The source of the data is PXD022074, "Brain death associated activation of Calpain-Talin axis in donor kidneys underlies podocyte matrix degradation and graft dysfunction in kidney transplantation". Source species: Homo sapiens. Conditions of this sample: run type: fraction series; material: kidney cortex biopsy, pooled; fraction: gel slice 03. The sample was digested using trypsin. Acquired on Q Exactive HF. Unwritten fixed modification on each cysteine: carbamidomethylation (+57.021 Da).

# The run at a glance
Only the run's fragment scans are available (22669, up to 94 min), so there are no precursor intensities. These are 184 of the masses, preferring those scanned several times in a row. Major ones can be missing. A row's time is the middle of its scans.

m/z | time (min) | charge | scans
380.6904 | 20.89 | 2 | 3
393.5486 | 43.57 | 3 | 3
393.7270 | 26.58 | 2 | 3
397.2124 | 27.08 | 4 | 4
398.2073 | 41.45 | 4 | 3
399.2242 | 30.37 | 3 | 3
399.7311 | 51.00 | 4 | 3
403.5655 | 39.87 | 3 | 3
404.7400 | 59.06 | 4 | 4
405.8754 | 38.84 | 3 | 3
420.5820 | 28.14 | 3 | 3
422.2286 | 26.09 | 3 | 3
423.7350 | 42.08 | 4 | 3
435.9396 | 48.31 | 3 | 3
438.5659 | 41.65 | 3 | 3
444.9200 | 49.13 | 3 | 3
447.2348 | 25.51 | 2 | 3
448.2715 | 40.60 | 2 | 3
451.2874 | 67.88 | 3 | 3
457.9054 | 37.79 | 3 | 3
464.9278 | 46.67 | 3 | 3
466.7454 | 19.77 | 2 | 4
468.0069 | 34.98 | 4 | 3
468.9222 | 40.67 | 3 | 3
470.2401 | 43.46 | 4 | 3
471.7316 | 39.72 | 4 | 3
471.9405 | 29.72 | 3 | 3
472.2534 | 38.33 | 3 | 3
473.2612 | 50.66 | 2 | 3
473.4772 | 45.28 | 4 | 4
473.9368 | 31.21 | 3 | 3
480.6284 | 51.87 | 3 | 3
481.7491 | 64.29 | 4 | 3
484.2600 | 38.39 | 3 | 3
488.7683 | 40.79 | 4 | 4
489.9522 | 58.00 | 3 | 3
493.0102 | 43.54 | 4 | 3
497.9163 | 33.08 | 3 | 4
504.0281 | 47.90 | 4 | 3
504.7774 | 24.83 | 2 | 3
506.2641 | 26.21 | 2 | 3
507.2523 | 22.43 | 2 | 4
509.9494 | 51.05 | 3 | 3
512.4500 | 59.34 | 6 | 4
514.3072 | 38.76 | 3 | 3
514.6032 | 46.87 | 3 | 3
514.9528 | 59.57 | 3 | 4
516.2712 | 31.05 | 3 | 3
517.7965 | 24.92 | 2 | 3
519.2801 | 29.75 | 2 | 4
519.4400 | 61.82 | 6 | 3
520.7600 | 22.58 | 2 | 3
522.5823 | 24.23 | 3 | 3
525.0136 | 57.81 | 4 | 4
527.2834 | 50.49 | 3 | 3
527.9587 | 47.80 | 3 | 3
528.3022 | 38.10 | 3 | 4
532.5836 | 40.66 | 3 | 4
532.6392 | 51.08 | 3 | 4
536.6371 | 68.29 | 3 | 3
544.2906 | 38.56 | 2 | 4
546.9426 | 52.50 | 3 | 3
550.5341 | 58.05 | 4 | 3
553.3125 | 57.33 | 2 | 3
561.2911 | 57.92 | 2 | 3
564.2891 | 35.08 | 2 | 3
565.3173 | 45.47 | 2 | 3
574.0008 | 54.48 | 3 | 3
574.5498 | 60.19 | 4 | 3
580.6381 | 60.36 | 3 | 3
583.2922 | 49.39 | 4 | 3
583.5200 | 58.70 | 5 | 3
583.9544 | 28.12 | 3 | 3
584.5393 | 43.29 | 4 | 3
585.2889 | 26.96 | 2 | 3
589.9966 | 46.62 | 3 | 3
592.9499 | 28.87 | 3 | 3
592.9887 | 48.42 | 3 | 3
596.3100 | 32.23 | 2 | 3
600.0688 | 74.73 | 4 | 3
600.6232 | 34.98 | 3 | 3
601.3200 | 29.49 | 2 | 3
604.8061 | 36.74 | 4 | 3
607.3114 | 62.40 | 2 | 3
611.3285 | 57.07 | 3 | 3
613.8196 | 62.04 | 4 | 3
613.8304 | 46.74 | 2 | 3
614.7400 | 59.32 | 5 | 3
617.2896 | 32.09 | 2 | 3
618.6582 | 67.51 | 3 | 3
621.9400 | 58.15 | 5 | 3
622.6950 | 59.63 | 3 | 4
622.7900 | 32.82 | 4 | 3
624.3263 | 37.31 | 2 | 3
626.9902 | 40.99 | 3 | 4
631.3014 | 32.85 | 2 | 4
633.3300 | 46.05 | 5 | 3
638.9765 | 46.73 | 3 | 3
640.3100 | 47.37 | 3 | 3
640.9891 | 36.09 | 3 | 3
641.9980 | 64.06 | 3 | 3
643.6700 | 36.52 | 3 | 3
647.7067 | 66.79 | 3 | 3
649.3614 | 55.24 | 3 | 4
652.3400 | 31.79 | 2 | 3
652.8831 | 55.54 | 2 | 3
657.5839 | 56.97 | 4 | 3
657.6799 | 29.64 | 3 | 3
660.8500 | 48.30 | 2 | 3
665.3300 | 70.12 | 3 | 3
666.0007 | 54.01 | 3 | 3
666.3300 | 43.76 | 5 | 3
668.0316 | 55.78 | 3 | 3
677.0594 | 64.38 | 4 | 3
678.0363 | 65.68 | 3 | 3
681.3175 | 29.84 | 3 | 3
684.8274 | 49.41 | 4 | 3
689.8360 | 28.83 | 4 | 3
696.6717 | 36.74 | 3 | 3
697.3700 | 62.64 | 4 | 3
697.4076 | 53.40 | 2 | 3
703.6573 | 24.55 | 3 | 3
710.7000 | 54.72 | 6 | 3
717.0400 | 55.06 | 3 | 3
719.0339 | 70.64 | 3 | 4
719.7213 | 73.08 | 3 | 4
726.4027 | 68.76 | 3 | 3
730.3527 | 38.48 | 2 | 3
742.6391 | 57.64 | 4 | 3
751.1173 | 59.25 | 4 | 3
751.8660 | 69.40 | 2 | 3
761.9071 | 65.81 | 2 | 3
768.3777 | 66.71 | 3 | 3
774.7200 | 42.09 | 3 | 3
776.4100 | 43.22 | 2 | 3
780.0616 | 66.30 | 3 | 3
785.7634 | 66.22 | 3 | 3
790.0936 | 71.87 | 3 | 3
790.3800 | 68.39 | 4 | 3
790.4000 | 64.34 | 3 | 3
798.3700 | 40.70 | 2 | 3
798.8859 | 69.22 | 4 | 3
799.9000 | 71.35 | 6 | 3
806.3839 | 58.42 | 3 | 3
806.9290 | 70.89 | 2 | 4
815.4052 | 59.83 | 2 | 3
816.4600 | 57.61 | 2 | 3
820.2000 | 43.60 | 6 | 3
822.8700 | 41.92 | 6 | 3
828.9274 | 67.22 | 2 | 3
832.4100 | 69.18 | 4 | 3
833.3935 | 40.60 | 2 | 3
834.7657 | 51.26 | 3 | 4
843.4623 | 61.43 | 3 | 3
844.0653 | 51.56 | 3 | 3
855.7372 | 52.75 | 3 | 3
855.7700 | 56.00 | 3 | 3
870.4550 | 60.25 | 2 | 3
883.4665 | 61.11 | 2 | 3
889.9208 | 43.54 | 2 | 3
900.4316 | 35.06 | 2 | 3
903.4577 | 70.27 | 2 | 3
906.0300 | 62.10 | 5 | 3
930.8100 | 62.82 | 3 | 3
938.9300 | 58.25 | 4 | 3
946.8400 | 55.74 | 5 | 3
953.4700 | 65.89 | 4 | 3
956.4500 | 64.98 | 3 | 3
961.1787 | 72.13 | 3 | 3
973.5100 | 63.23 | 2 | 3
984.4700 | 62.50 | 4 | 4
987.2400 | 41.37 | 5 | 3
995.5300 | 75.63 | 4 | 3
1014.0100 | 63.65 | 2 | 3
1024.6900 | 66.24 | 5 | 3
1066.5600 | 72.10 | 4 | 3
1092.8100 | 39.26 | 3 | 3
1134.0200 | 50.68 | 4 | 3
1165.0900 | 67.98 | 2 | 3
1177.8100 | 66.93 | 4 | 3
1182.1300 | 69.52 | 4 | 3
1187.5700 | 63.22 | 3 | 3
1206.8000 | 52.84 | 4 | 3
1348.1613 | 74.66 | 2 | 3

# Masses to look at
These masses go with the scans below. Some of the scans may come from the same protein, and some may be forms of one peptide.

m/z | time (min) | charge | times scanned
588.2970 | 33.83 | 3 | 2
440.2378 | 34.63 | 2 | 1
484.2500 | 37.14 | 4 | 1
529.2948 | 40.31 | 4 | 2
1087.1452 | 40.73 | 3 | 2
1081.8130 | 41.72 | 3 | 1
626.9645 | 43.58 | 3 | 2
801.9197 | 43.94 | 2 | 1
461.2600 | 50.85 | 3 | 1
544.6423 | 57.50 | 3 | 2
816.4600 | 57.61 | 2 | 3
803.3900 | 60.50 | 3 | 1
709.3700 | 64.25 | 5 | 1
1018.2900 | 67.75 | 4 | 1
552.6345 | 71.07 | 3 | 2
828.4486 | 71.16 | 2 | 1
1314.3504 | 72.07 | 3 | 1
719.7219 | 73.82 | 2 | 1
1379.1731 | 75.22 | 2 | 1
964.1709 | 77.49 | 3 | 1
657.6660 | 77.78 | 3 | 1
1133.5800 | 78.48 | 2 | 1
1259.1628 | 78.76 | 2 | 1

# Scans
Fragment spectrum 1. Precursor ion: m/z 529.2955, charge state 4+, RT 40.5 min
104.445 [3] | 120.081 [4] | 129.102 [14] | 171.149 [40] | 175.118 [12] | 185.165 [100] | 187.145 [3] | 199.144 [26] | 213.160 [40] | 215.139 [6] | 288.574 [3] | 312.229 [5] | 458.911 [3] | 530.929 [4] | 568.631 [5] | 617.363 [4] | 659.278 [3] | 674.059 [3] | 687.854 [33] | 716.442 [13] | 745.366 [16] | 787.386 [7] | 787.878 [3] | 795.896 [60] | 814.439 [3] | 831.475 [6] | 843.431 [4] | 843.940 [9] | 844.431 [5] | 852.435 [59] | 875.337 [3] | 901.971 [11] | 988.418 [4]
First choice: VIVVITDGRSQDDVNKISR
Reliability: high
Protein: Collagen alpha-1(XIV) chain (COL14A1, Q05707)
Peaks accounted for:
internal-VV-CO	171.15
y1	175.12
a2	185.17
internal-IT-CO	187.15
internal-VV	199.14
b2	213.16
internal-IT	215.14
b3	312.23
y12+++	458.91
y14+++	530.93
y15+++	568.63
y5	617.36
y12++	687.85
y6	716.44
y13++	745.37
y14-NH3++	787.39
y14++	795.90
y7-NH3	814.44
y7	831.48
y15-H2O++	843.43
y15-NH3++	843.94
y15++	852.44
y16++	901.97

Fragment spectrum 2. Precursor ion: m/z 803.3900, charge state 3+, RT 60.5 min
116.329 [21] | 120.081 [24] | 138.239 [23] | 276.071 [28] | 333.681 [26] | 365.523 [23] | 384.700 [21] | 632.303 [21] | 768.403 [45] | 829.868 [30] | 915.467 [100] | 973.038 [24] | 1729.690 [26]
First choice: EYSKAPEDSSGDLIFPSYFVR as its M+1 isotope
Reliability: low
Protein: Intermembrane lipid transfer protein VPS13D (VPS13D, Q5THJ4), if the peptide is right
Peaks accounted for:
Imm-F	120.08
y6++	384.70
y6	768.40
y7	915.47

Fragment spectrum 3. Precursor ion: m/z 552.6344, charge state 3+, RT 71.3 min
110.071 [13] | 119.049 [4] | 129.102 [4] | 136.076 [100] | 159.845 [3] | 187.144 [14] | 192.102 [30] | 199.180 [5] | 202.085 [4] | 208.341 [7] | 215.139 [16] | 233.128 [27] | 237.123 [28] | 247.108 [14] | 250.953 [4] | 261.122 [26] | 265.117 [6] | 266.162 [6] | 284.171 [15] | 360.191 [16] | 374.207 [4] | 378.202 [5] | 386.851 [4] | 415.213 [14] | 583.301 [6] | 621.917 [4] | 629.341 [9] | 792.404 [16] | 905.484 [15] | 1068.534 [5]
First choice: YTLLPYLYTLMHK
Reliability: high
Protein: Maltase-glucoamylase (MGAM, O43451) (or a close relative)
Peaks accounted for:
Imm-H	110.07
y1-H2O	129.10
Imm-Y	136.08
internal-TL-CO	187.14
internal-TL	215.14
internal-PY-CO	233.13
a2	237.12
b2-H2O	247.11
internal-PY	261.12
b2	265.12
y2-H2O	266.16
y2	284.17
b3-H2O	360.19
internal-LPY	374.21
b3	378.20
y3	415.21
y9++	583.30
y5	629.34
y6	792.40
y7	905.48
y8	1068.53

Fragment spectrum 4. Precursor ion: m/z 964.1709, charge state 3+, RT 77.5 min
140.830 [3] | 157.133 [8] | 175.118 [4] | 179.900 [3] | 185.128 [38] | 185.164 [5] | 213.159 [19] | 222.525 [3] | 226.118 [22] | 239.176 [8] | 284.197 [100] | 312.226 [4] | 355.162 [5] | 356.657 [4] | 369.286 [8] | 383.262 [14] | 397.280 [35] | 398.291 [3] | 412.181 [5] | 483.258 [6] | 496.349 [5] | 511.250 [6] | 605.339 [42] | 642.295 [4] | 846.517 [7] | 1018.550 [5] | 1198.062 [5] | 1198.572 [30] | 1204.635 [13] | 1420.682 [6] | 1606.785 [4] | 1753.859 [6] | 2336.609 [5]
First choice: ALVLVPQEGVMFWTDWGDLKPGIYR
Reliability: fairly high
Protein: Sortilin-related receptor (SORL1, Q92673)
Peaks accounted for:
a2	157.13
y1	175.12
b2	185.13
internal-LV-CO	185.16
internal-LV	213.16
internal-PQ	226.12
b3	284.20
internal-VLV	312.23
internal-PQE	355.16
a4	369.29
b4	397.28
internal-PQEG	412.18
b5	496.35
internal-PQEGV	511.25
y5	605.34
y7	846.52
y9	1018.55
y20++	1198.06
y10	1204.64
y13	1606.79
y14	1753.86

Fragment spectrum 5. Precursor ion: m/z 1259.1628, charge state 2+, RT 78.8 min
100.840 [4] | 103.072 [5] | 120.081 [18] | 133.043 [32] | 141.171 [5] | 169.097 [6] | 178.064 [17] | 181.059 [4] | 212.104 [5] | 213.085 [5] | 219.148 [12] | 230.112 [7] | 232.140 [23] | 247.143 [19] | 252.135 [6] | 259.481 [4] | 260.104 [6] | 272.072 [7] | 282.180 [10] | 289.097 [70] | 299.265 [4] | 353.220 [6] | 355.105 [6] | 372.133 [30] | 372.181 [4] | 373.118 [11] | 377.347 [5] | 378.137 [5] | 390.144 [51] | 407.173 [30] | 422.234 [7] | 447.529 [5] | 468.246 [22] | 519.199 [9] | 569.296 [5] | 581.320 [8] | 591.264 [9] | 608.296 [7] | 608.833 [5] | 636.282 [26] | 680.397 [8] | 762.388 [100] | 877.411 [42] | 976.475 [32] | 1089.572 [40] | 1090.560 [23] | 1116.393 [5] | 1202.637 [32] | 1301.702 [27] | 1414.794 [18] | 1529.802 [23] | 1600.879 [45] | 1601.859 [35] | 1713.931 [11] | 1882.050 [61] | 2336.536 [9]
First choice: FVCQTPAIADIVILVDGSWSIGR
Reliability: high
Protein: Collagen alpha-1(XIV) chain (COL14A1, Q05707)
Peaks accounted for:
Imm-F	120.08
Imm-C(cam)	133.04
internal-PA	169.10
a2	219.15
internal-QT	230.11
y2	232.14
b2	247.14
internal-VC	260.10
internal-PAI	282.18
internal-CQ	289.10
internal-PAIA	353.22
internal-CQT-H2O	372.13
internal-CQT	390.14
b3	407.17
internal-PAIAD	468.25
b5	636.28
y7	762.39
y8	877.41
y9	976.48
y10	1089.57
y11	1202.64
y12	1301.70
y13	1414.79
y14	1529.80
y15	1600.88
y16	1713.93
y18	1882.05

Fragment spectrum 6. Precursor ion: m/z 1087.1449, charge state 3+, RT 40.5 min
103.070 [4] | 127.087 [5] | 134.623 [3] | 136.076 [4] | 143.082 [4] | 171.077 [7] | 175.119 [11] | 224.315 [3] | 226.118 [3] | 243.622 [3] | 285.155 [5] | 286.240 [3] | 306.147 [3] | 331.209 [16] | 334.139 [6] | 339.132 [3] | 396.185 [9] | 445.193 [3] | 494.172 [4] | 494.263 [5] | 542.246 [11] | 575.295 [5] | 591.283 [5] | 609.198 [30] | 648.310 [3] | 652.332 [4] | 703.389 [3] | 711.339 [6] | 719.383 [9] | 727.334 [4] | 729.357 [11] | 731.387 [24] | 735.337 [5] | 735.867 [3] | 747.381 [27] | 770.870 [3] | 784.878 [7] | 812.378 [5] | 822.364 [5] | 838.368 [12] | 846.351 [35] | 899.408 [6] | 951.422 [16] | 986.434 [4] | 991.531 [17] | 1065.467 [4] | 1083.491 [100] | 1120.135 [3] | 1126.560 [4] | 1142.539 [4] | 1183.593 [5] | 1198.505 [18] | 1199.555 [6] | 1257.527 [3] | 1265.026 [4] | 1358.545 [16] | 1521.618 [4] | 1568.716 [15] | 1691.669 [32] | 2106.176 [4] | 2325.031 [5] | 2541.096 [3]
First choice: GP[+15.9949]P[+15.9949]GHLGVPGPQGP[+15.9949]SGQP[+15.9949]GYCDPSSCSAYGVR
Reliability: low
Could also be: GP[+15.9949]PGHLGVP[+15.9949]GPQGP[+15.9949]SGQP[+15.9949]GYCDPSSCSAYGVR - very low; GPP[+15.9949]GHLGVP[+15.9949]GPQGP[+15.9949]SGQP[+15.9949]GYCDPSSCSAYGVR - very low
The site of the modification is ambiguous.
Protein: Collagen alpha-1(XIV) chain (COL14A1, Q05707), if the peptide is right
Peaks accounted for (top candidate):
Imm-Y	136.08
a2	143.08
b2	171.08
y1	175.12
internal-PQ	226.12
y3	331.21
internal-P[+15.9949]GY	334.14
internal-PQGP[+15.9949]	396.19
internal-P[+15.9949]GYC	494.17
y4	494.26
y10++	542.25
b6	591.28
internal-P[+15.9949]GYCD	609.20
b7	648.31
y6	652.33
a8	719.38
b8-H2O	729.36
b8	747.38
b17++	784.88
y7	812.38
y15++	846.35
y8	899.41
y9	986.43
y10-H2O	1065.47
y10	1083.49
b12	1126.56
b13	1183.59
y11	1198.51
y12	1358.55
y13	1521.62
b17	1568.72
y15	1691.67

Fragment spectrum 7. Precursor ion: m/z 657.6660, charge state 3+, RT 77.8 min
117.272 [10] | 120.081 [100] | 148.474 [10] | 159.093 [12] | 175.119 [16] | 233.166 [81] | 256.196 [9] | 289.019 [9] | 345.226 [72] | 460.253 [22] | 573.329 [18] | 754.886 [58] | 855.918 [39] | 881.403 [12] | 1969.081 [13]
First choice: FLSDFRDLMSWIN[+0.9840]GIR
Reliability: fairly high
Protein: Spectrin alpha chain, non-erythrocytic 1 (SPTAN1, Q13813)
Peaks accounted for:
Imm-F	120.08
Imm-W	159.09
y1	175.12
a2	233.17
y3	345.23
y4	460.25
y5	573.33
y12++	754.89
y14++	855.92
b7	881.40

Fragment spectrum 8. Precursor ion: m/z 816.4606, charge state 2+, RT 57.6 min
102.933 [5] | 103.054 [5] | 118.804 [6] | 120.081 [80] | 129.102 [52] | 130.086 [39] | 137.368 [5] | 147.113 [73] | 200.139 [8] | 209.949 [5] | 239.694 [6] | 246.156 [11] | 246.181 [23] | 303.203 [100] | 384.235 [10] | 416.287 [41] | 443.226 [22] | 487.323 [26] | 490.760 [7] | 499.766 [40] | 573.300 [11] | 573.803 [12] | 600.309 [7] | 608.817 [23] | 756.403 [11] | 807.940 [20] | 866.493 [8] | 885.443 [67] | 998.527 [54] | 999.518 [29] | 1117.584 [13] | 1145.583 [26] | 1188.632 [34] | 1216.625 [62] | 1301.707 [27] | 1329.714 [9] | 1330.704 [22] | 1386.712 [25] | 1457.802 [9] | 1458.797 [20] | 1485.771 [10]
First choice: NLRESGVELFAIGVK
Reliability: high
Protein: Collagen alpha-1(XIV) chain (COL14A1, Q05707)
Peaks accounted for:
Imm-F	120.08
y1-H2O	129.10
y1-NH3	130.09
y1	147.11
a2	200.14
y2	246.18
y3	303.20
b3	384.24
y4	416.29
b8++	443.23
y5	487.32
b9-H2O++	490.76
b9++	499.77
b10++	573.30
b10++ isotope	573.80
b5	600.31
b11++	608.82
b7	756.40
p-NH3++	807.94
b8	885.44
b9	998.53
b10	1145.58
a11	1188.63
b11	1216.63
b12	1329.71

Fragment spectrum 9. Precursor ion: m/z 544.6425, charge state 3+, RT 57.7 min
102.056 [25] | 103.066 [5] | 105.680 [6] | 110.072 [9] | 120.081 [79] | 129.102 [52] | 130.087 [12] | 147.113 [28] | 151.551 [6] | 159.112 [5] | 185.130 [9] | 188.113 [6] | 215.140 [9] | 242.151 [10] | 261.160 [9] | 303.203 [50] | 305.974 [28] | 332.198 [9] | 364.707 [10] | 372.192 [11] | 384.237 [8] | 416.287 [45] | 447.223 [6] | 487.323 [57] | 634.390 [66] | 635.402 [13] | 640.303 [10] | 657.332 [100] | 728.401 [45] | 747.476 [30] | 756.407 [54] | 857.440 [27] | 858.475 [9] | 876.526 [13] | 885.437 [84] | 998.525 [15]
The same neutral mass as scan 8, at another charge and at about the same time. Shared peaks include scan 8's b3, b7, b8, b9, y1, y3, y4 and y5.
First choice: NLRESGVELFAIGVK
Reliability: high
Protein: Collagen alpha-1(XIV) chain (COL14A1, Q05707)
Peaks accounted for:
Imm-E	102.06
Imm-F	120.08
y1-H2O	129.10
y1-NH3	130.09
y1	147.11
internal-AI	185.13
internal-AIG	242.15
internal-LF	261.16
y3	303.20
internal-LFA	332.20
b3	384.24
y4	416.29
y5	487.32
y6	634.39
b6-NH3	640.30
b6	657.33
a7	728.40
y7	747.48
b7	756.41
y8	876.53
b8	885.44
b9	998.53

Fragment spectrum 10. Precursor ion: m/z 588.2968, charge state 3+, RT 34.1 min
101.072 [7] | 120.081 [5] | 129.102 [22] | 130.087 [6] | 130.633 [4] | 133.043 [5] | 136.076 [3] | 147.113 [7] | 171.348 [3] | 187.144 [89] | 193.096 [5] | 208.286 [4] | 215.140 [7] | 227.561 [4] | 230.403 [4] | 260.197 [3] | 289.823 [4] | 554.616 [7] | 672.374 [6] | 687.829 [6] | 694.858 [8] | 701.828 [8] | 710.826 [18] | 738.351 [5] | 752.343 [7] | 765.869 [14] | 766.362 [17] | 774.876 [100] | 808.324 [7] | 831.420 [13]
First choice: TLCSRVEEQDREIK
Reliability: fairly high
Protein: Collagen alpha-1(XIV) chain (COL14A1, Q05707)
Peaks accounted for:
Imm-Q	101.07
y1-H2O	129.10
y1-NH3	130.09
Imm-C(cam)	133.04
y1	147.11
a2	187.14
b2	215.14
y2	260.20
y13+++	554.62
b11++	687.83
y11++	694.86
b12++	752.34
y12-H2O++	765.87
y12-NH3++	766.36
y12++	774.88
y13++	831.42

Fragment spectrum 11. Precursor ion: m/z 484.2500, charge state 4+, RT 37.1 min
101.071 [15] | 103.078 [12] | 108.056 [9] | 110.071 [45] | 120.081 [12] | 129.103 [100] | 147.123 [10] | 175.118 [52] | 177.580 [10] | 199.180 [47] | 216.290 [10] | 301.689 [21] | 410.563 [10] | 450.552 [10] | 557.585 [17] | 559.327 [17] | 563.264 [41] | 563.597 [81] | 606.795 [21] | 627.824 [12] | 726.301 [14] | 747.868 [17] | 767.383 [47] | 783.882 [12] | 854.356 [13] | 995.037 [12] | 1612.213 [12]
First choice: no peptide assigned

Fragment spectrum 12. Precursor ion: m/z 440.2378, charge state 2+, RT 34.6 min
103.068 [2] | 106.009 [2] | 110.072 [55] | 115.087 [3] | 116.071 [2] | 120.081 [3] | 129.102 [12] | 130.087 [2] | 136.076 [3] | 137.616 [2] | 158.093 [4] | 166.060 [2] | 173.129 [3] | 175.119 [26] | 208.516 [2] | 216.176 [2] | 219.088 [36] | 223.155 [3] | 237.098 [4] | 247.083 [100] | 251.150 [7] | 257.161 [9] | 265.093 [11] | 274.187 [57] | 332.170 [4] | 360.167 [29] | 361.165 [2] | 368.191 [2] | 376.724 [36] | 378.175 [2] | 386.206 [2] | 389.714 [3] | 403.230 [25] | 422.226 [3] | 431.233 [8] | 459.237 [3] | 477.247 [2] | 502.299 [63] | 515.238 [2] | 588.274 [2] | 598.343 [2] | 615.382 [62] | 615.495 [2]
First choice: unassigned

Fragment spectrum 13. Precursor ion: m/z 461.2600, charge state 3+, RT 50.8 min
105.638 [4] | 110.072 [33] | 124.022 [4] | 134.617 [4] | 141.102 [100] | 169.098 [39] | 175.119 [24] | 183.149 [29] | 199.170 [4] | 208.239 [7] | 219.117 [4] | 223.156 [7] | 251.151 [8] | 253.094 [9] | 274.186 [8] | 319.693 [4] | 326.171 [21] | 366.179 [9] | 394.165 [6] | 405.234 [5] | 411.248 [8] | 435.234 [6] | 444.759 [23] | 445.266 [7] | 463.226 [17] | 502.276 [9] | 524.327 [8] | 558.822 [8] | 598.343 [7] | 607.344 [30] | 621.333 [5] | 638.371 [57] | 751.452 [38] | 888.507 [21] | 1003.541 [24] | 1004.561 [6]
First choice: PAPLDHINLHVR
Reliability: high
Protein: Maltase-glucoamylase (MGAM, O43451)
Peaks accounted for:
Imm-H	110.07
a2	141.10
b2	169.10
y1	175.12
internal-HI-CO	223.16
internal-HI	251.15
internal-DH	253.09
y2	274.19
y5++	319.69
internal-PLD	326.17
internal-LDH	366.18
y10+++	405.23
y3	411.25
y7++	444.76
internal-PLDH	463.23
y8++	502.28
y4	524.33
y9++	558.82
y10-H2O++	598.34
y10++	607.34
y5	638.37
y6	751.45
y7	888.51
y8	1003.54

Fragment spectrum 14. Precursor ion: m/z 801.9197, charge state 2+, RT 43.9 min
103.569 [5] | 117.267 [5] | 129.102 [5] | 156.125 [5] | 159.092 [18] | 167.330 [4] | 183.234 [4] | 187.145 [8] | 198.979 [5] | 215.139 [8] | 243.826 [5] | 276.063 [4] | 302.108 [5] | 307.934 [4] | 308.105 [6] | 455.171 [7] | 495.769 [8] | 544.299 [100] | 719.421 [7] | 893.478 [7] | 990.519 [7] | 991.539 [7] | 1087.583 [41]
First choice: ITWDPPSSPVKGYR
Reliability: fairly high
Protein: Collagen alpha-1(XIV) chain (COL14A1, Q05707)
Peaks accounted for:
Imm-W	159.09
a2	187.15
b2	215.14
y9++	495.77
y10++	544.30
y6	719.42
y8	893.48
y9	990.52
y10	1087.58

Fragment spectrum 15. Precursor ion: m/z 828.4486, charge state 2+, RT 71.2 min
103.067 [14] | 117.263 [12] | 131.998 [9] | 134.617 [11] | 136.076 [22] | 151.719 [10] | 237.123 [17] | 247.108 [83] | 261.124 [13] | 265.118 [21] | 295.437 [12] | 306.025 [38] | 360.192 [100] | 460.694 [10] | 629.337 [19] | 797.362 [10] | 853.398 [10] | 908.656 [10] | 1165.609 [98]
First choice: YTLLPYLYTLMHK
Reliability: fairly high
Protein: Maltase-glucoamylase (MGAM, O43451) (or a close relative)
Peaks accounted for:
Imm-Y	136.08
a2	237.12
b2-H2O	247.11
internal-PY	261.12
b2	265.12
b3-H2O	360.19
y5	629.34
y9	1165.61

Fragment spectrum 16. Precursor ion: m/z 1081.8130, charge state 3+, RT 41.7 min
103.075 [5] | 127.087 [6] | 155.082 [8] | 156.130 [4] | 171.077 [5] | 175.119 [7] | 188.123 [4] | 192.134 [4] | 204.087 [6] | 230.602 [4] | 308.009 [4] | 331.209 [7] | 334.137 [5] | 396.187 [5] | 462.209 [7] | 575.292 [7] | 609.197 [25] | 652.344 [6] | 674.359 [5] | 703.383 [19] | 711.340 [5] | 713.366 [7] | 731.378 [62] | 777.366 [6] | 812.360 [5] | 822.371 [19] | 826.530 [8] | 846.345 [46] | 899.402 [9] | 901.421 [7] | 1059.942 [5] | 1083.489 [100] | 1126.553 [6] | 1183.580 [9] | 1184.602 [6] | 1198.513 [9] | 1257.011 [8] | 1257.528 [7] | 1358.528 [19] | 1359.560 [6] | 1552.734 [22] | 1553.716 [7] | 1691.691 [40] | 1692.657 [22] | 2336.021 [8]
First choice: GPP[+15.9949]GHLGVP[+15.9949]GPQGPSGQP[+15.9949]GYCDPSSCSAYGVR
Reliability: very low
Protein: Collagen alpha-1(XIV) chain (COL14A1, Q05707), if the peptide is right
Peaks accounted for:
a2	127.09
b2	155.08
internal-P[+15.9949]G	171.08
y1	175.12
y3	331.21
internal-P[+15.9949]GY	334.14
internal-P[+15.9949]GPQ	396.19
b5	462.21
b6	575.29
internal-P[+15.9949]GYCD	609.20
y6	652.34
a8	703.38
b8-H2O	713.37
b8	731.38
y7	812.36
y15++	846.35
y8	899.40
y10	1083.49
b12	1126.55
b13	1183.58
y11	1198.51
y24++	1257.01
y12	1358.53
b17	1552.73
y15	1691.69

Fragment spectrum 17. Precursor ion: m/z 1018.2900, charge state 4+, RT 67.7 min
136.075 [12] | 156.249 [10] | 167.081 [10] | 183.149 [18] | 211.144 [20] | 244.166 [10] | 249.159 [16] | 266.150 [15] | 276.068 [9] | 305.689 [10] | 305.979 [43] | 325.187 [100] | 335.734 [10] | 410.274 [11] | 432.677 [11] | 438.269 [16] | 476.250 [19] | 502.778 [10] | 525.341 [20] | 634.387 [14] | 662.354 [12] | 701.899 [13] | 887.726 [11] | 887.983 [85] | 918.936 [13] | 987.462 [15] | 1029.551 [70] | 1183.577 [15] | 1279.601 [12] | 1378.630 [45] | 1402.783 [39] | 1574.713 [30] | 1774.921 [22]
First choice: IYDPNNNRYEVPVPLNIPSVPSSTPEGQLYDVLIKK as its M+1 isotope
Reliability: low
Could also be: IYDPNNNRYEVPVPLN[+0.9840]IPSVPSSTPEGQLYDVLIKK - very low
The extra dalton could be deamidation or an isotope peak.
Protein: Maltase-glucoamylase (MGAM, O43451), if the peptide is right
Peaks accounted for (top candidate):
Imm-Y	136.08
a2	249.16
internal-PLN	325.19
internal-PLNI	438.27
internal-PVPLNI	634.39
y12++	701.90
y16++	887.98
b8	987.46
y19++	1029.55
b11	1378.63
y12	1402.78

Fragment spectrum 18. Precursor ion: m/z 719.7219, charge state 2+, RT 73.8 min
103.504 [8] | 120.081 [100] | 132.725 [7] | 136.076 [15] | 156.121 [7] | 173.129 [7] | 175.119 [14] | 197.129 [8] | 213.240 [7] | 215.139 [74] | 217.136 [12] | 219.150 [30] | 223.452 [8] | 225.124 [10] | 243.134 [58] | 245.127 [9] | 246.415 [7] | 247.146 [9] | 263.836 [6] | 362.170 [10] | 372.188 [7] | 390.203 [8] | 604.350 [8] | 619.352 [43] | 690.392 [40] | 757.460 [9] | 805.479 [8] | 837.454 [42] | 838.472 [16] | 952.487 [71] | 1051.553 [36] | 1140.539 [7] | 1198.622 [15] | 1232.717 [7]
First choice: unassigned

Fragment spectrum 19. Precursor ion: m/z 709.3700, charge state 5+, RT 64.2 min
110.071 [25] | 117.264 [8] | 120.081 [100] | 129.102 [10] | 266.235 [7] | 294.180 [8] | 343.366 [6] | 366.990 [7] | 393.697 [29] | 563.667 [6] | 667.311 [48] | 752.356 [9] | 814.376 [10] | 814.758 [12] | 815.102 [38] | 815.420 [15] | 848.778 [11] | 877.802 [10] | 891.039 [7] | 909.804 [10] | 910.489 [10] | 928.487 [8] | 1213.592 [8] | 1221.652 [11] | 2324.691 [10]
First choice: SSVHANAFPSTPVNPLRLDVTYHKNEMLQFK as its M+2 isotope
Reliability: low
Protein: Maltase-glucoamylase (MGAM, O43451), if the peptide is right
Peaks accounted for:
Imm-H	110.07
Imm-F	120.08
y1-H2O	129.10
y2	294.18
b7	667.31
b8	814.38
y20+++	814.76
y23+++	909.80
y20++	1221.65

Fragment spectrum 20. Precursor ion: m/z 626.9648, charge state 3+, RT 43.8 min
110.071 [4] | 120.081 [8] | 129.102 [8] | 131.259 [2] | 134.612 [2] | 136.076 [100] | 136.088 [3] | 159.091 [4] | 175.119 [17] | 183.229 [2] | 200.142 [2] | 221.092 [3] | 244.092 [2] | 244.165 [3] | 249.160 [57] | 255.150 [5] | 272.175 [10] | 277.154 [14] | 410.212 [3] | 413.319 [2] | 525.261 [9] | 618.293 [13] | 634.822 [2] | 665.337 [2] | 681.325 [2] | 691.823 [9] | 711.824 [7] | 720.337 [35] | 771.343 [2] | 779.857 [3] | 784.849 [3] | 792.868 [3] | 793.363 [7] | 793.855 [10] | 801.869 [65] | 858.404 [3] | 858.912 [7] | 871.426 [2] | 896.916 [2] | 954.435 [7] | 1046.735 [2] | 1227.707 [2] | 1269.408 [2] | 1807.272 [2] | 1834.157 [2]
First choice: YLYGFGETEHTSYRR
Reliability: high
Protein: Maltase-glucoamylase (MGAM, O43451)
Peaks accounted for:
Imm-H	110.07
Imm-F	120.08
Imm-Y	136.08
y1	175.12
internal-YG	221.09
a2	249.16
b2	277.15
y6++	410.21
y8++	525.26
y10++	618.29
y5-NH3	665.34
y11++	691.82
y12-NH3++	711.82
y12++	720.34
y13-H2O++	792.87
y13-NH3++	793.36
y13++	801.87
y14++	858.40
y14++ isotope	858.91

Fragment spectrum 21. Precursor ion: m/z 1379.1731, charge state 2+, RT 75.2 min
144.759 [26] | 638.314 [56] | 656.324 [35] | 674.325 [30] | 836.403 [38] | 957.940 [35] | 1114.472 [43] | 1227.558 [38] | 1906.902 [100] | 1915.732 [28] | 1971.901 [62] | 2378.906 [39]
First choice: GTETTLALPM[+15.9949]ASDLLLYDVTENSMR
Reliability: low
Protein: Collagen alpha-1(XIV) chain (COL14A1, Q05707), if the peptide is right
Peaks accounted for:
b7-H2O	656.32
b7	674.33
y7	836.40
y9	1114.47
y10	1227.56

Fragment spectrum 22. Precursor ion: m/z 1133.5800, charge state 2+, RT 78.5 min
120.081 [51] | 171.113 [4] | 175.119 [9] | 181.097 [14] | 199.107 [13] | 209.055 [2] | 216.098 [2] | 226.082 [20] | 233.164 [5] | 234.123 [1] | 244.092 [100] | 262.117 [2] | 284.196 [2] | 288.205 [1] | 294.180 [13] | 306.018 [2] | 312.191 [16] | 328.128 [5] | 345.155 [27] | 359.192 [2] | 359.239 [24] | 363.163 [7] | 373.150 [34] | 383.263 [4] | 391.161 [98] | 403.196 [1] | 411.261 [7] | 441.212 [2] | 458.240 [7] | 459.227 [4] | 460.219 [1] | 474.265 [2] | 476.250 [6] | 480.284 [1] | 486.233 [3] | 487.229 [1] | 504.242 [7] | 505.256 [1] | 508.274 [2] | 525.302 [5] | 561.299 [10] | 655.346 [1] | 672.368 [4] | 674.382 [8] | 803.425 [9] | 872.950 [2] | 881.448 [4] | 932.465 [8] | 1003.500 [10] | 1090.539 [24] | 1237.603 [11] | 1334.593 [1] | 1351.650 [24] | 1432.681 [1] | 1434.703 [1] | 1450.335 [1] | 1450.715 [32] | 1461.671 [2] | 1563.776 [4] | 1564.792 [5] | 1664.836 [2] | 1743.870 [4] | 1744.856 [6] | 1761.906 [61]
First choice: ENFIPTIVNFSAEEISDAIR as its M+1 isotope
Reliability: fairly high
Protein: Cytoplasmic dynein 1 heavy chain 1 (DYNC1H1, Q14204)
Peaks accounted for:
Imm-F	120.08
internal-PT-CO	171.11
y1	175.12
internal-PT-H2O	181.10
internal-PT	199.11
a2	216.10
b2-H2O	226.08
internal-NF-CO	234.12
b2	244.09
internal-NF	262.12
y2	288.21
internal-IPT-H2O	294.18
internal-IPT	312.19
y3	359.24
a3	363.16
b3-H2O	373.15
b3	391.16
internal-PTIV	411.26
y4	474.27
a4	476.25
b4-H2O	486.23
b4	504.24
internal-PTIVN	525.30
y5	561.30
internal-PTIVNF	672.37
y6	674.38
y7	803.43
y16-NH3++	872.95
y16++	881.45
y8	932.47
y9	1003.50
y10	1090.54
y11	1237.60
y12	1351.65
y13	1450.72
y15	1664.84
y16-H2O	1743.87
y16-NH3	1744.86
y16	1761.91

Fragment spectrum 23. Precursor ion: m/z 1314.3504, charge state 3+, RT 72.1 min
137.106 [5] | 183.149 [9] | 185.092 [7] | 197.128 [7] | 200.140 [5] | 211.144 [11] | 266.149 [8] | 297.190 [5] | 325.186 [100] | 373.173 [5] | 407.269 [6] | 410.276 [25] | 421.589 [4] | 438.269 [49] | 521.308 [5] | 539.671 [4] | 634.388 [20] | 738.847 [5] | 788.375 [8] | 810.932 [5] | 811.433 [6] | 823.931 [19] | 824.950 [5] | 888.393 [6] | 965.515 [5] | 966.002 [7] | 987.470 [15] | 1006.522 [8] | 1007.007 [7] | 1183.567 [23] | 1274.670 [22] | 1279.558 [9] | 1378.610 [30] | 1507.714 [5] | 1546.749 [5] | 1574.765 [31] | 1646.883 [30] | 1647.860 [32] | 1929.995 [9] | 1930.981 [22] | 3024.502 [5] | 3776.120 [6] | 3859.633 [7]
First choice: IYDPNNNRYEVPVPLNIPSVPSSTPEGQLYDVLIK
Reliability: low
Protein: Maltase-glucoamylase (MGAM, O43451), if the peptide is right
Peaks accounted for:
internal-PLN	325.19
internal-PSST	373.17
internal-PVPL	407.27
internal-PVPLN	521.31
y15++	823.93
y18++	965.52
b8	987.47
b17++	1006.52
b23-H2O++	1274.67
b10	1279.56
b13	1574.77
y15	1646.88
y18	1930.00

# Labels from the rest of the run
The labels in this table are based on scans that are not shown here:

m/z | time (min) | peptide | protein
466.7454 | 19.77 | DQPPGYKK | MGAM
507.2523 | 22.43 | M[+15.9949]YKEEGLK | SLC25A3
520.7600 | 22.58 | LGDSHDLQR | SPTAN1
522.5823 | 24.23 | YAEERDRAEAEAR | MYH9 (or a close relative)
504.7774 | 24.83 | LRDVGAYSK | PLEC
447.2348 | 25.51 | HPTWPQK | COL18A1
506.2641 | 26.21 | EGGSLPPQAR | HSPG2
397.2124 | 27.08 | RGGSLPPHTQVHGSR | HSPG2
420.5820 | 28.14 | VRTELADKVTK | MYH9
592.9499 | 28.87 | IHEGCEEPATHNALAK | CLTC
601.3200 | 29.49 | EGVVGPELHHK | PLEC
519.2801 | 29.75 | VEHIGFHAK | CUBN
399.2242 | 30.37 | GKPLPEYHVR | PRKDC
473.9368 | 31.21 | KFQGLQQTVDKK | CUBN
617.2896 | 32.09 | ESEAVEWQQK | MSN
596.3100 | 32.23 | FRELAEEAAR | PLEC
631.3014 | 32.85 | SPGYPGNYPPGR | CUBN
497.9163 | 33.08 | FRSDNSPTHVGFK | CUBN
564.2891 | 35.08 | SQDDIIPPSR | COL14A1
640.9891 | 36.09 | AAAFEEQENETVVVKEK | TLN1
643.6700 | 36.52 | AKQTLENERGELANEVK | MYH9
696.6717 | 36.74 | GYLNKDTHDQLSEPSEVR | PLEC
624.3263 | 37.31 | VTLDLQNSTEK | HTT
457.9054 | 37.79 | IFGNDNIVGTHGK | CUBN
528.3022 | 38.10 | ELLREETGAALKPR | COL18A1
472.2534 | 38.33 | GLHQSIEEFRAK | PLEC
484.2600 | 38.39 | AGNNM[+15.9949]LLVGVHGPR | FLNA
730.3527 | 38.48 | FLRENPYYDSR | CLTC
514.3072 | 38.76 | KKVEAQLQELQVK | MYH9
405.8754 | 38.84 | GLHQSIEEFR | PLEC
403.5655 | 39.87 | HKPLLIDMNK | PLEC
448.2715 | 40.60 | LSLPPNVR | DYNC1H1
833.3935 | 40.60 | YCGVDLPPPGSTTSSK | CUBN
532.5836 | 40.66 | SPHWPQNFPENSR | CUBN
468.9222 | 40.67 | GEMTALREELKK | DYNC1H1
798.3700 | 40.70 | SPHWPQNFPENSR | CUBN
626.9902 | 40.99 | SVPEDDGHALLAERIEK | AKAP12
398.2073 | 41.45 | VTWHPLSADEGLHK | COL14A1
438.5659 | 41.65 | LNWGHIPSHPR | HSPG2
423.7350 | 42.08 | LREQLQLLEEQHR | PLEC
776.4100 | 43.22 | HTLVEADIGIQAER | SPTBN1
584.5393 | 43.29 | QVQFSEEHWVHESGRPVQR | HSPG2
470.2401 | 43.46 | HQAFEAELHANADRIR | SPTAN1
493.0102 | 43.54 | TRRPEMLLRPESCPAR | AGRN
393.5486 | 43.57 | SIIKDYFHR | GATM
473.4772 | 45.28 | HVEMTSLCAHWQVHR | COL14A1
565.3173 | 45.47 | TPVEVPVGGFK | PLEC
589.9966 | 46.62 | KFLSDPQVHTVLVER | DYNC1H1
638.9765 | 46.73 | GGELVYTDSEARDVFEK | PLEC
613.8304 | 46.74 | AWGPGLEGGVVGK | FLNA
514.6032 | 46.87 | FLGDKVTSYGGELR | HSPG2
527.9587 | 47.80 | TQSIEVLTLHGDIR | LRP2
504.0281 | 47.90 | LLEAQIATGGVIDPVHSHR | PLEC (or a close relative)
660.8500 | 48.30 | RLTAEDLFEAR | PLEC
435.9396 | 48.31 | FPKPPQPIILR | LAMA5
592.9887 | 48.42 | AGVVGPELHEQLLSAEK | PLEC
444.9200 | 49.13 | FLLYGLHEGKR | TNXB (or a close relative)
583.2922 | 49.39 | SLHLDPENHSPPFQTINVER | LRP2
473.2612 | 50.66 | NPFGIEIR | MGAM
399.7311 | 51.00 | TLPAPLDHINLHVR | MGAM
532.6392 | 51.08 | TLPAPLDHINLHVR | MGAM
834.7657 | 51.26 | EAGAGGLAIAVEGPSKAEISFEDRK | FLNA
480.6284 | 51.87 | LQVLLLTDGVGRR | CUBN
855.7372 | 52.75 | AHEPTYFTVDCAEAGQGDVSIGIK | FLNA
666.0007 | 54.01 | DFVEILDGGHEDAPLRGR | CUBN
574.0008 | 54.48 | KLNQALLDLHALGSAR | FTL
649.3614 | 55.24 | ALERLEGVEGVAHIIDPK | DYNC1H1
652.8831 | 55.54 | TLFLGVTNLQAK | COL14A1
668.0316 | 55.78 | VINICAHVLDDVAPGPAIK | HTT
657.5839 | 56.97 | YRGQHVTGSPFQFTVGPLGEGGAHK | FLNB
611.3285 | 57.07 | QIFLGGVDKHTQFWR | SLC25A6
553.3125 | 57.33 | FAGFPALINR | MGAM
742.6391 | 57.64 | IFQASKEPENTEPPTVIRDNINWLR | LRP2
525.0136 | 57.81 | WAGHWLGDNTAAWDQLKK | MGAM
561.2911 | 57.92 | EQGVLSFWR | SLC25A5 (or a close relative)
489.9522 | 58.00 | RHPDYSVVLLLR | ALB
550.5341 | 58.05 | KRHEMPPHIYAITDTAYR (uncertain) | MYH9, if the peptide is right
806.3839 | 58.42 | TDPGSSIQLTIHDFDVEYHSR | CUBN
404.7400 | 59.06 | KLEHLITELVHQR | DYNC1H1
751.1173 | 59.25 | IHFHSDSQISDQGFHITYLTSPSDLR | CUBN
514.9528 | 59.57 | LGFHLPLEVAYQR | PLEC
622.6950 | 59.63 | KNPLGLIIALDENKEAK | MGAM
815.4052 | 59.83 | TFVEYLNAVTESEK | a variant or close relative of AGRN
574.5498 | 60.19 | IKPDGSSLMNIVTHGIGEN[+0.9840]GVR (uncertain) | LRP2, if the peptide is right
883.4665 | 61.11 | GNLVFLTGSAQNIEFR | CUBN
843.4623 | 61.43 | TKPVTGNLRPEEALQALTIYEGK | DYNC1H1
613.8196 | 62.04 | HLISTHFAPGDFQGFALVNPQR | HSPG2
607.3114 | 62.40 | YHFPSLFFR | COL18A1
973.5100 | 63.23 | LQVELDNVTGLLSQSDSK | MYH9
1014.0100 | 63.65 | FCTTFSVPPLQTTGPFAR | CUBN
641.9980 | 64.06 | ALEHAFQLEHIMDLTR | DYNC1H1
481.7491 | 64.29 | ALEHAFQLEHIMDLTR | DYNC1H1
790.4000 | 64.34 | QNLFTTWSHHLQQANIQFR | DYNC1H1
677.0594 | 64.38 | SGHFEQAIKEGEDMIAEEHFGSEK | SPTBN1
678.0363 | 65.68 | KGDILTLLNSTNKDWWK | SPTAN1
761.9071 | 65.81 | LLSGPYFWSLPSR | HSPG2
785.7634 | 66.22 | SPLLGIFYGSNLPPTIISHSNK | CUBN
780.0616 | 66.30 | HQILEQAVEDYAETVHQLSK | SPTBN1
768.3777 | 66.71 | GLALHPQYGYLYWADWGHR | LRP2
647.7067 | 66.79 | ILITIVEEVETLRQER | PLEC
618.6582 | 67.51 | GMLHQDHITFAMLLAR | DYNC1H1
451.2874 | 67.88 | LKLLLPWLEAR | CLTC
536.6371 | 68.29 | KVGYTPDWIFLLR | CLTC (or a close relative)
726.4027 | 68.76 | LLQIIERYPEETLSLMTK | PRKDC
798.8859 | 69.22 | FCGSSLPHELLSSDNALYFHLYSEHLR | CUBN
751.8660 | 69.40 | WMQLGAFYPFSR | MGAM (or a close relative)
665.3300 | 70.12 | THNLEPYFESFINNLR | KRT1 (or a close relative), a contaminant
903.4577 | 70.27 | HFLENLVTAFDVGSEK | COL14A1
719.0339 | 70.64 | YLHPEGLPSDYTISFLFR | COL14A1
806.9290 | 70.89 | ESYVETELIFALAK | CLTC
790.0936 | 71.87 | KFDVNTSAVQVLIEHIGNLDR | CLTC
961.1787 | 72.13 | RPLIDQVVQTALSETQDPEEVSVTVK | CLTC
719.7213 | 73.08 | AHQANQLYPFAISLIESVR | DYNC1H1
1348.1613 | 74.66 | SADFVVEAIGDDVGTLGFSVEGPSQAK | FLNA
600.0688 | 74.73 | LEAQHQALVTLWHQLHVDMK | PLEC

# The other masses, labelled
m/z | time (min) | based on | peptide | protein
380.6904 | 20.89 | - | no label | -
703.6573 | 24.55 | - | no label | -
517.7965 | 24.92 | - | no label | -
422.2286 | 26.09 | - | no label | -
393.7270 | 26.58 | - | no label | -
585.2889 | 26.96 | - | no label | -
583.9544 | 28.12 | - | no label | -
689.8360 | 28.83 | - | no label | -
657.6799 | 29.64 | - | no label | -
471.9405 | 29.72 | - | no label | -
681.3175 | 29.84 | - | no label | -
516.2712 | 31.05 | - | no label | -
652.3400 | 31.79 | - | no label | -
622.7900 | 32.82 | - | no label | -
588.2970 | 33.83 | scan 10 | TLCSRVEEQDREIK | COL14A1
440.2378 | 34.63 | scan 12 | no label | -
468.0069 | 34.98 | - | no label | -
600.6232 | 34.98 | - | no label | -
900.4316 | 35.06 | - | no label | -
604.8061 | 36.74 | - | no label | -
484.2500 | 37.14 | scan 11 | no label | -
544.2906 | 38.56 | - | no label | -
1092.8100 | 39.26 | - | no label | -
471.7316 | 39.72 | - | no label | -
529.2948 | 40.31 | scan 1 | VIVVITDGRSQDDVNKISR | COL14A1
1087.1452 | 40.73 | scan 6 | GP[+15.9949]P[+15.9949]GHLGVPGPQGP[+15.9949]SGQP[+15.9949]GYCDPSSCSAYGVR (only a guess) | COL14A1, if the peptide is right
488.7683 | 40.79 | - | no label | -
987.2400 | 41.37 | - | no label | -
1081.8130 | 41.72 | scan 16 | GPP[+15.9949]GHLGVP[+15.9949]GPQGPSGQP[+15.9949]GYCDPSSCSAYGVR (only a guess) | COL14A1, if the peptide is right
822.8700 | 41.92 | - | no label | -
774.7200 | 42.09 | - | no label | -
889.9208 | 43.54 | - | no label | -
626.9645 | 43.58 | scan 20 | YLYGFGETEHTSYRR | MGAM
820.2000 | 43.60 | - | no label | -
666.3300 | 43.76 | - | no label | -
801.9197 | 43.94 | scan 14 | ITWDPPSSPVKGYR | COL14A1
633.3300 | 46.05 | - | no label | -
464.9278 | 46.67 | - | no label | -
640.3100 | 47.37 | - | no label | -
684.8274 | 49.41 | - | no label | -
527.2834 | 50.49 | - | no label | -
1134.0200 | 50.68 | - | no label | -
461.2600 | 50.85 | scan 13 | PAPLDHINLHVR | MGAM
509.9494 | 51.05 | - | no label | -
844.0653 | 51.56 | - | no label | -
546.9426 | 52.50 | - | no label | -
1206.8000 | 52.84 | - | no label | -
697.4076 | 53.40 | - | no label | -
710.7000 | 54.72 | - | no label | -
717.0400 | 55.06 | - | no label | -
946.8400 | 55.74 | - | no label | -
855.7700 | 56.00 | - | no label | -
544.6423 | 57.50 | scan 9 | NLRESGVELFAIGVK | COL14A1
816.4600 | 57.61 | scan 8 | NLRESGVELFAIGVK | COL14A1
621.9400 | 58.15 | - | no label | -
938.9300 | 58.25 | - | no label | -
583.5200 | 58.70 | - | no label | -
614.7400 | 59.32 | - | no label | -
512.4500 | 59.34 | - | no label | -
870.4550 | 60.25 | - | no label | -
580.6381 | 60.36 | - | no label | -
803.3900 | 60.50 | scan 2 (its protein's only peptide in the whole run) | EYSKAPEDSSGDLIFPSYFVR as its M+1 isotope (uncertain) | VPS13D, if the peptide is right (rests on one peptide)
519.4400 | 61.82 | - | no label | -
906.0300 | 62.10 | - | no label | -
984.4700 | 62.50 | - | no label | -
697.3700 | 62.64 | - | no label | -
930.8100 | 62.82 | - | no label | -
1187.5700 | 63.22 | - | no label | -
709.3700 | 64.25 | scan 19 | SSVHANAFPSTPVNPLRLDVTYHKNEMLQFK as its M+2 isotope (uncertain) | MGAM, if the peptide is right
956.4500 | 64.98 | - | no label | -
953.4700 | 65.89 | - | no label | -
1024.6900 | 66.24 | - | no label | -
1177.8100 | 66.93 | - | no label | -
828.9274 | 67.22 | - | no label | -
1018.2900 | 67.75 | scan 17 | IYDPNNNRYEVPVPLNIPSVPSSTPEGQLYDVLIKK as its M+1 isotope (uncertain) | MGAM, if the peptide is right
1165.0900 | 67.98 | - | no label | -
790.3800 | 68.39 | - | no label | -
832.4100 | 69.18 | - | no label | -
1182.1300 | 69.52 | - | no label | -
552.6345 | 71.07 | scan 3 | YTLLPYLYTLMHK | MGAM (or a close relative)
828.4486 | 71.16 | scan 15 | YTLLPYLYTLMHK | MGAM (or a close relative)
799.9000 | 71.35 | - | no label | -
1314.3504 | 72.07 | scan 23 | IYDPNNNRYEVPVPLNIPSVPSSTPEGQLYDVLIK (uncertain) | MGAM, if the peptide is right
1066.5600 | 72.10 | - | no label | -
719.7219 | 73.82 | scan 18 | no label | -
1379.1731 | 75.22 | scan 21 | GTETTLALPM[+15.9949]ASDLLLYDVTENSMR (uncertain) | COL14A1, if the peptide is right
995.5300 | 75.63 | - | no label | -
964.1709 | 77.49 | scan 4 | ALVLVPQEGVMFWTDWGDLKPGIYR | SORL1
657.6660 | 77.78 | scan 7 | FLSDFRDLMSWIN[+0.9840]GIR | SPTAN1
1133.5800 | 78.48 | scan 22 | ENFIPTIVNFSAEEISDAIR as its M+1 isotope | DYNC1H1
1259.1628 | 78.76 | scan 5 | FVCQTPAIADIVILVDGSWSIGR | COL14A1

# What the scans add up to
- Scans 1, 5, 8, 9, 10 and 14: 5 peptides of Collagen alpha-1(XIV) chain (COL14A1, Q05707). These scans cover residues 149-171, 281-295, 333-346, 847-860 and 1137-1155 of its 1796 residues. Scans 6, 16 and 21 may belong here too.
- Scans 3, 13, 15 and 20: 3 peptides of Maltase-glucoamylase (MGAM, O43451). These scans cover residues 1701-1712, 2026-2040 and 2509-2521 of its 2753 residues. 1 of the peptides could also come from a close relative. Scans 17, 19 and 23 may belong here too.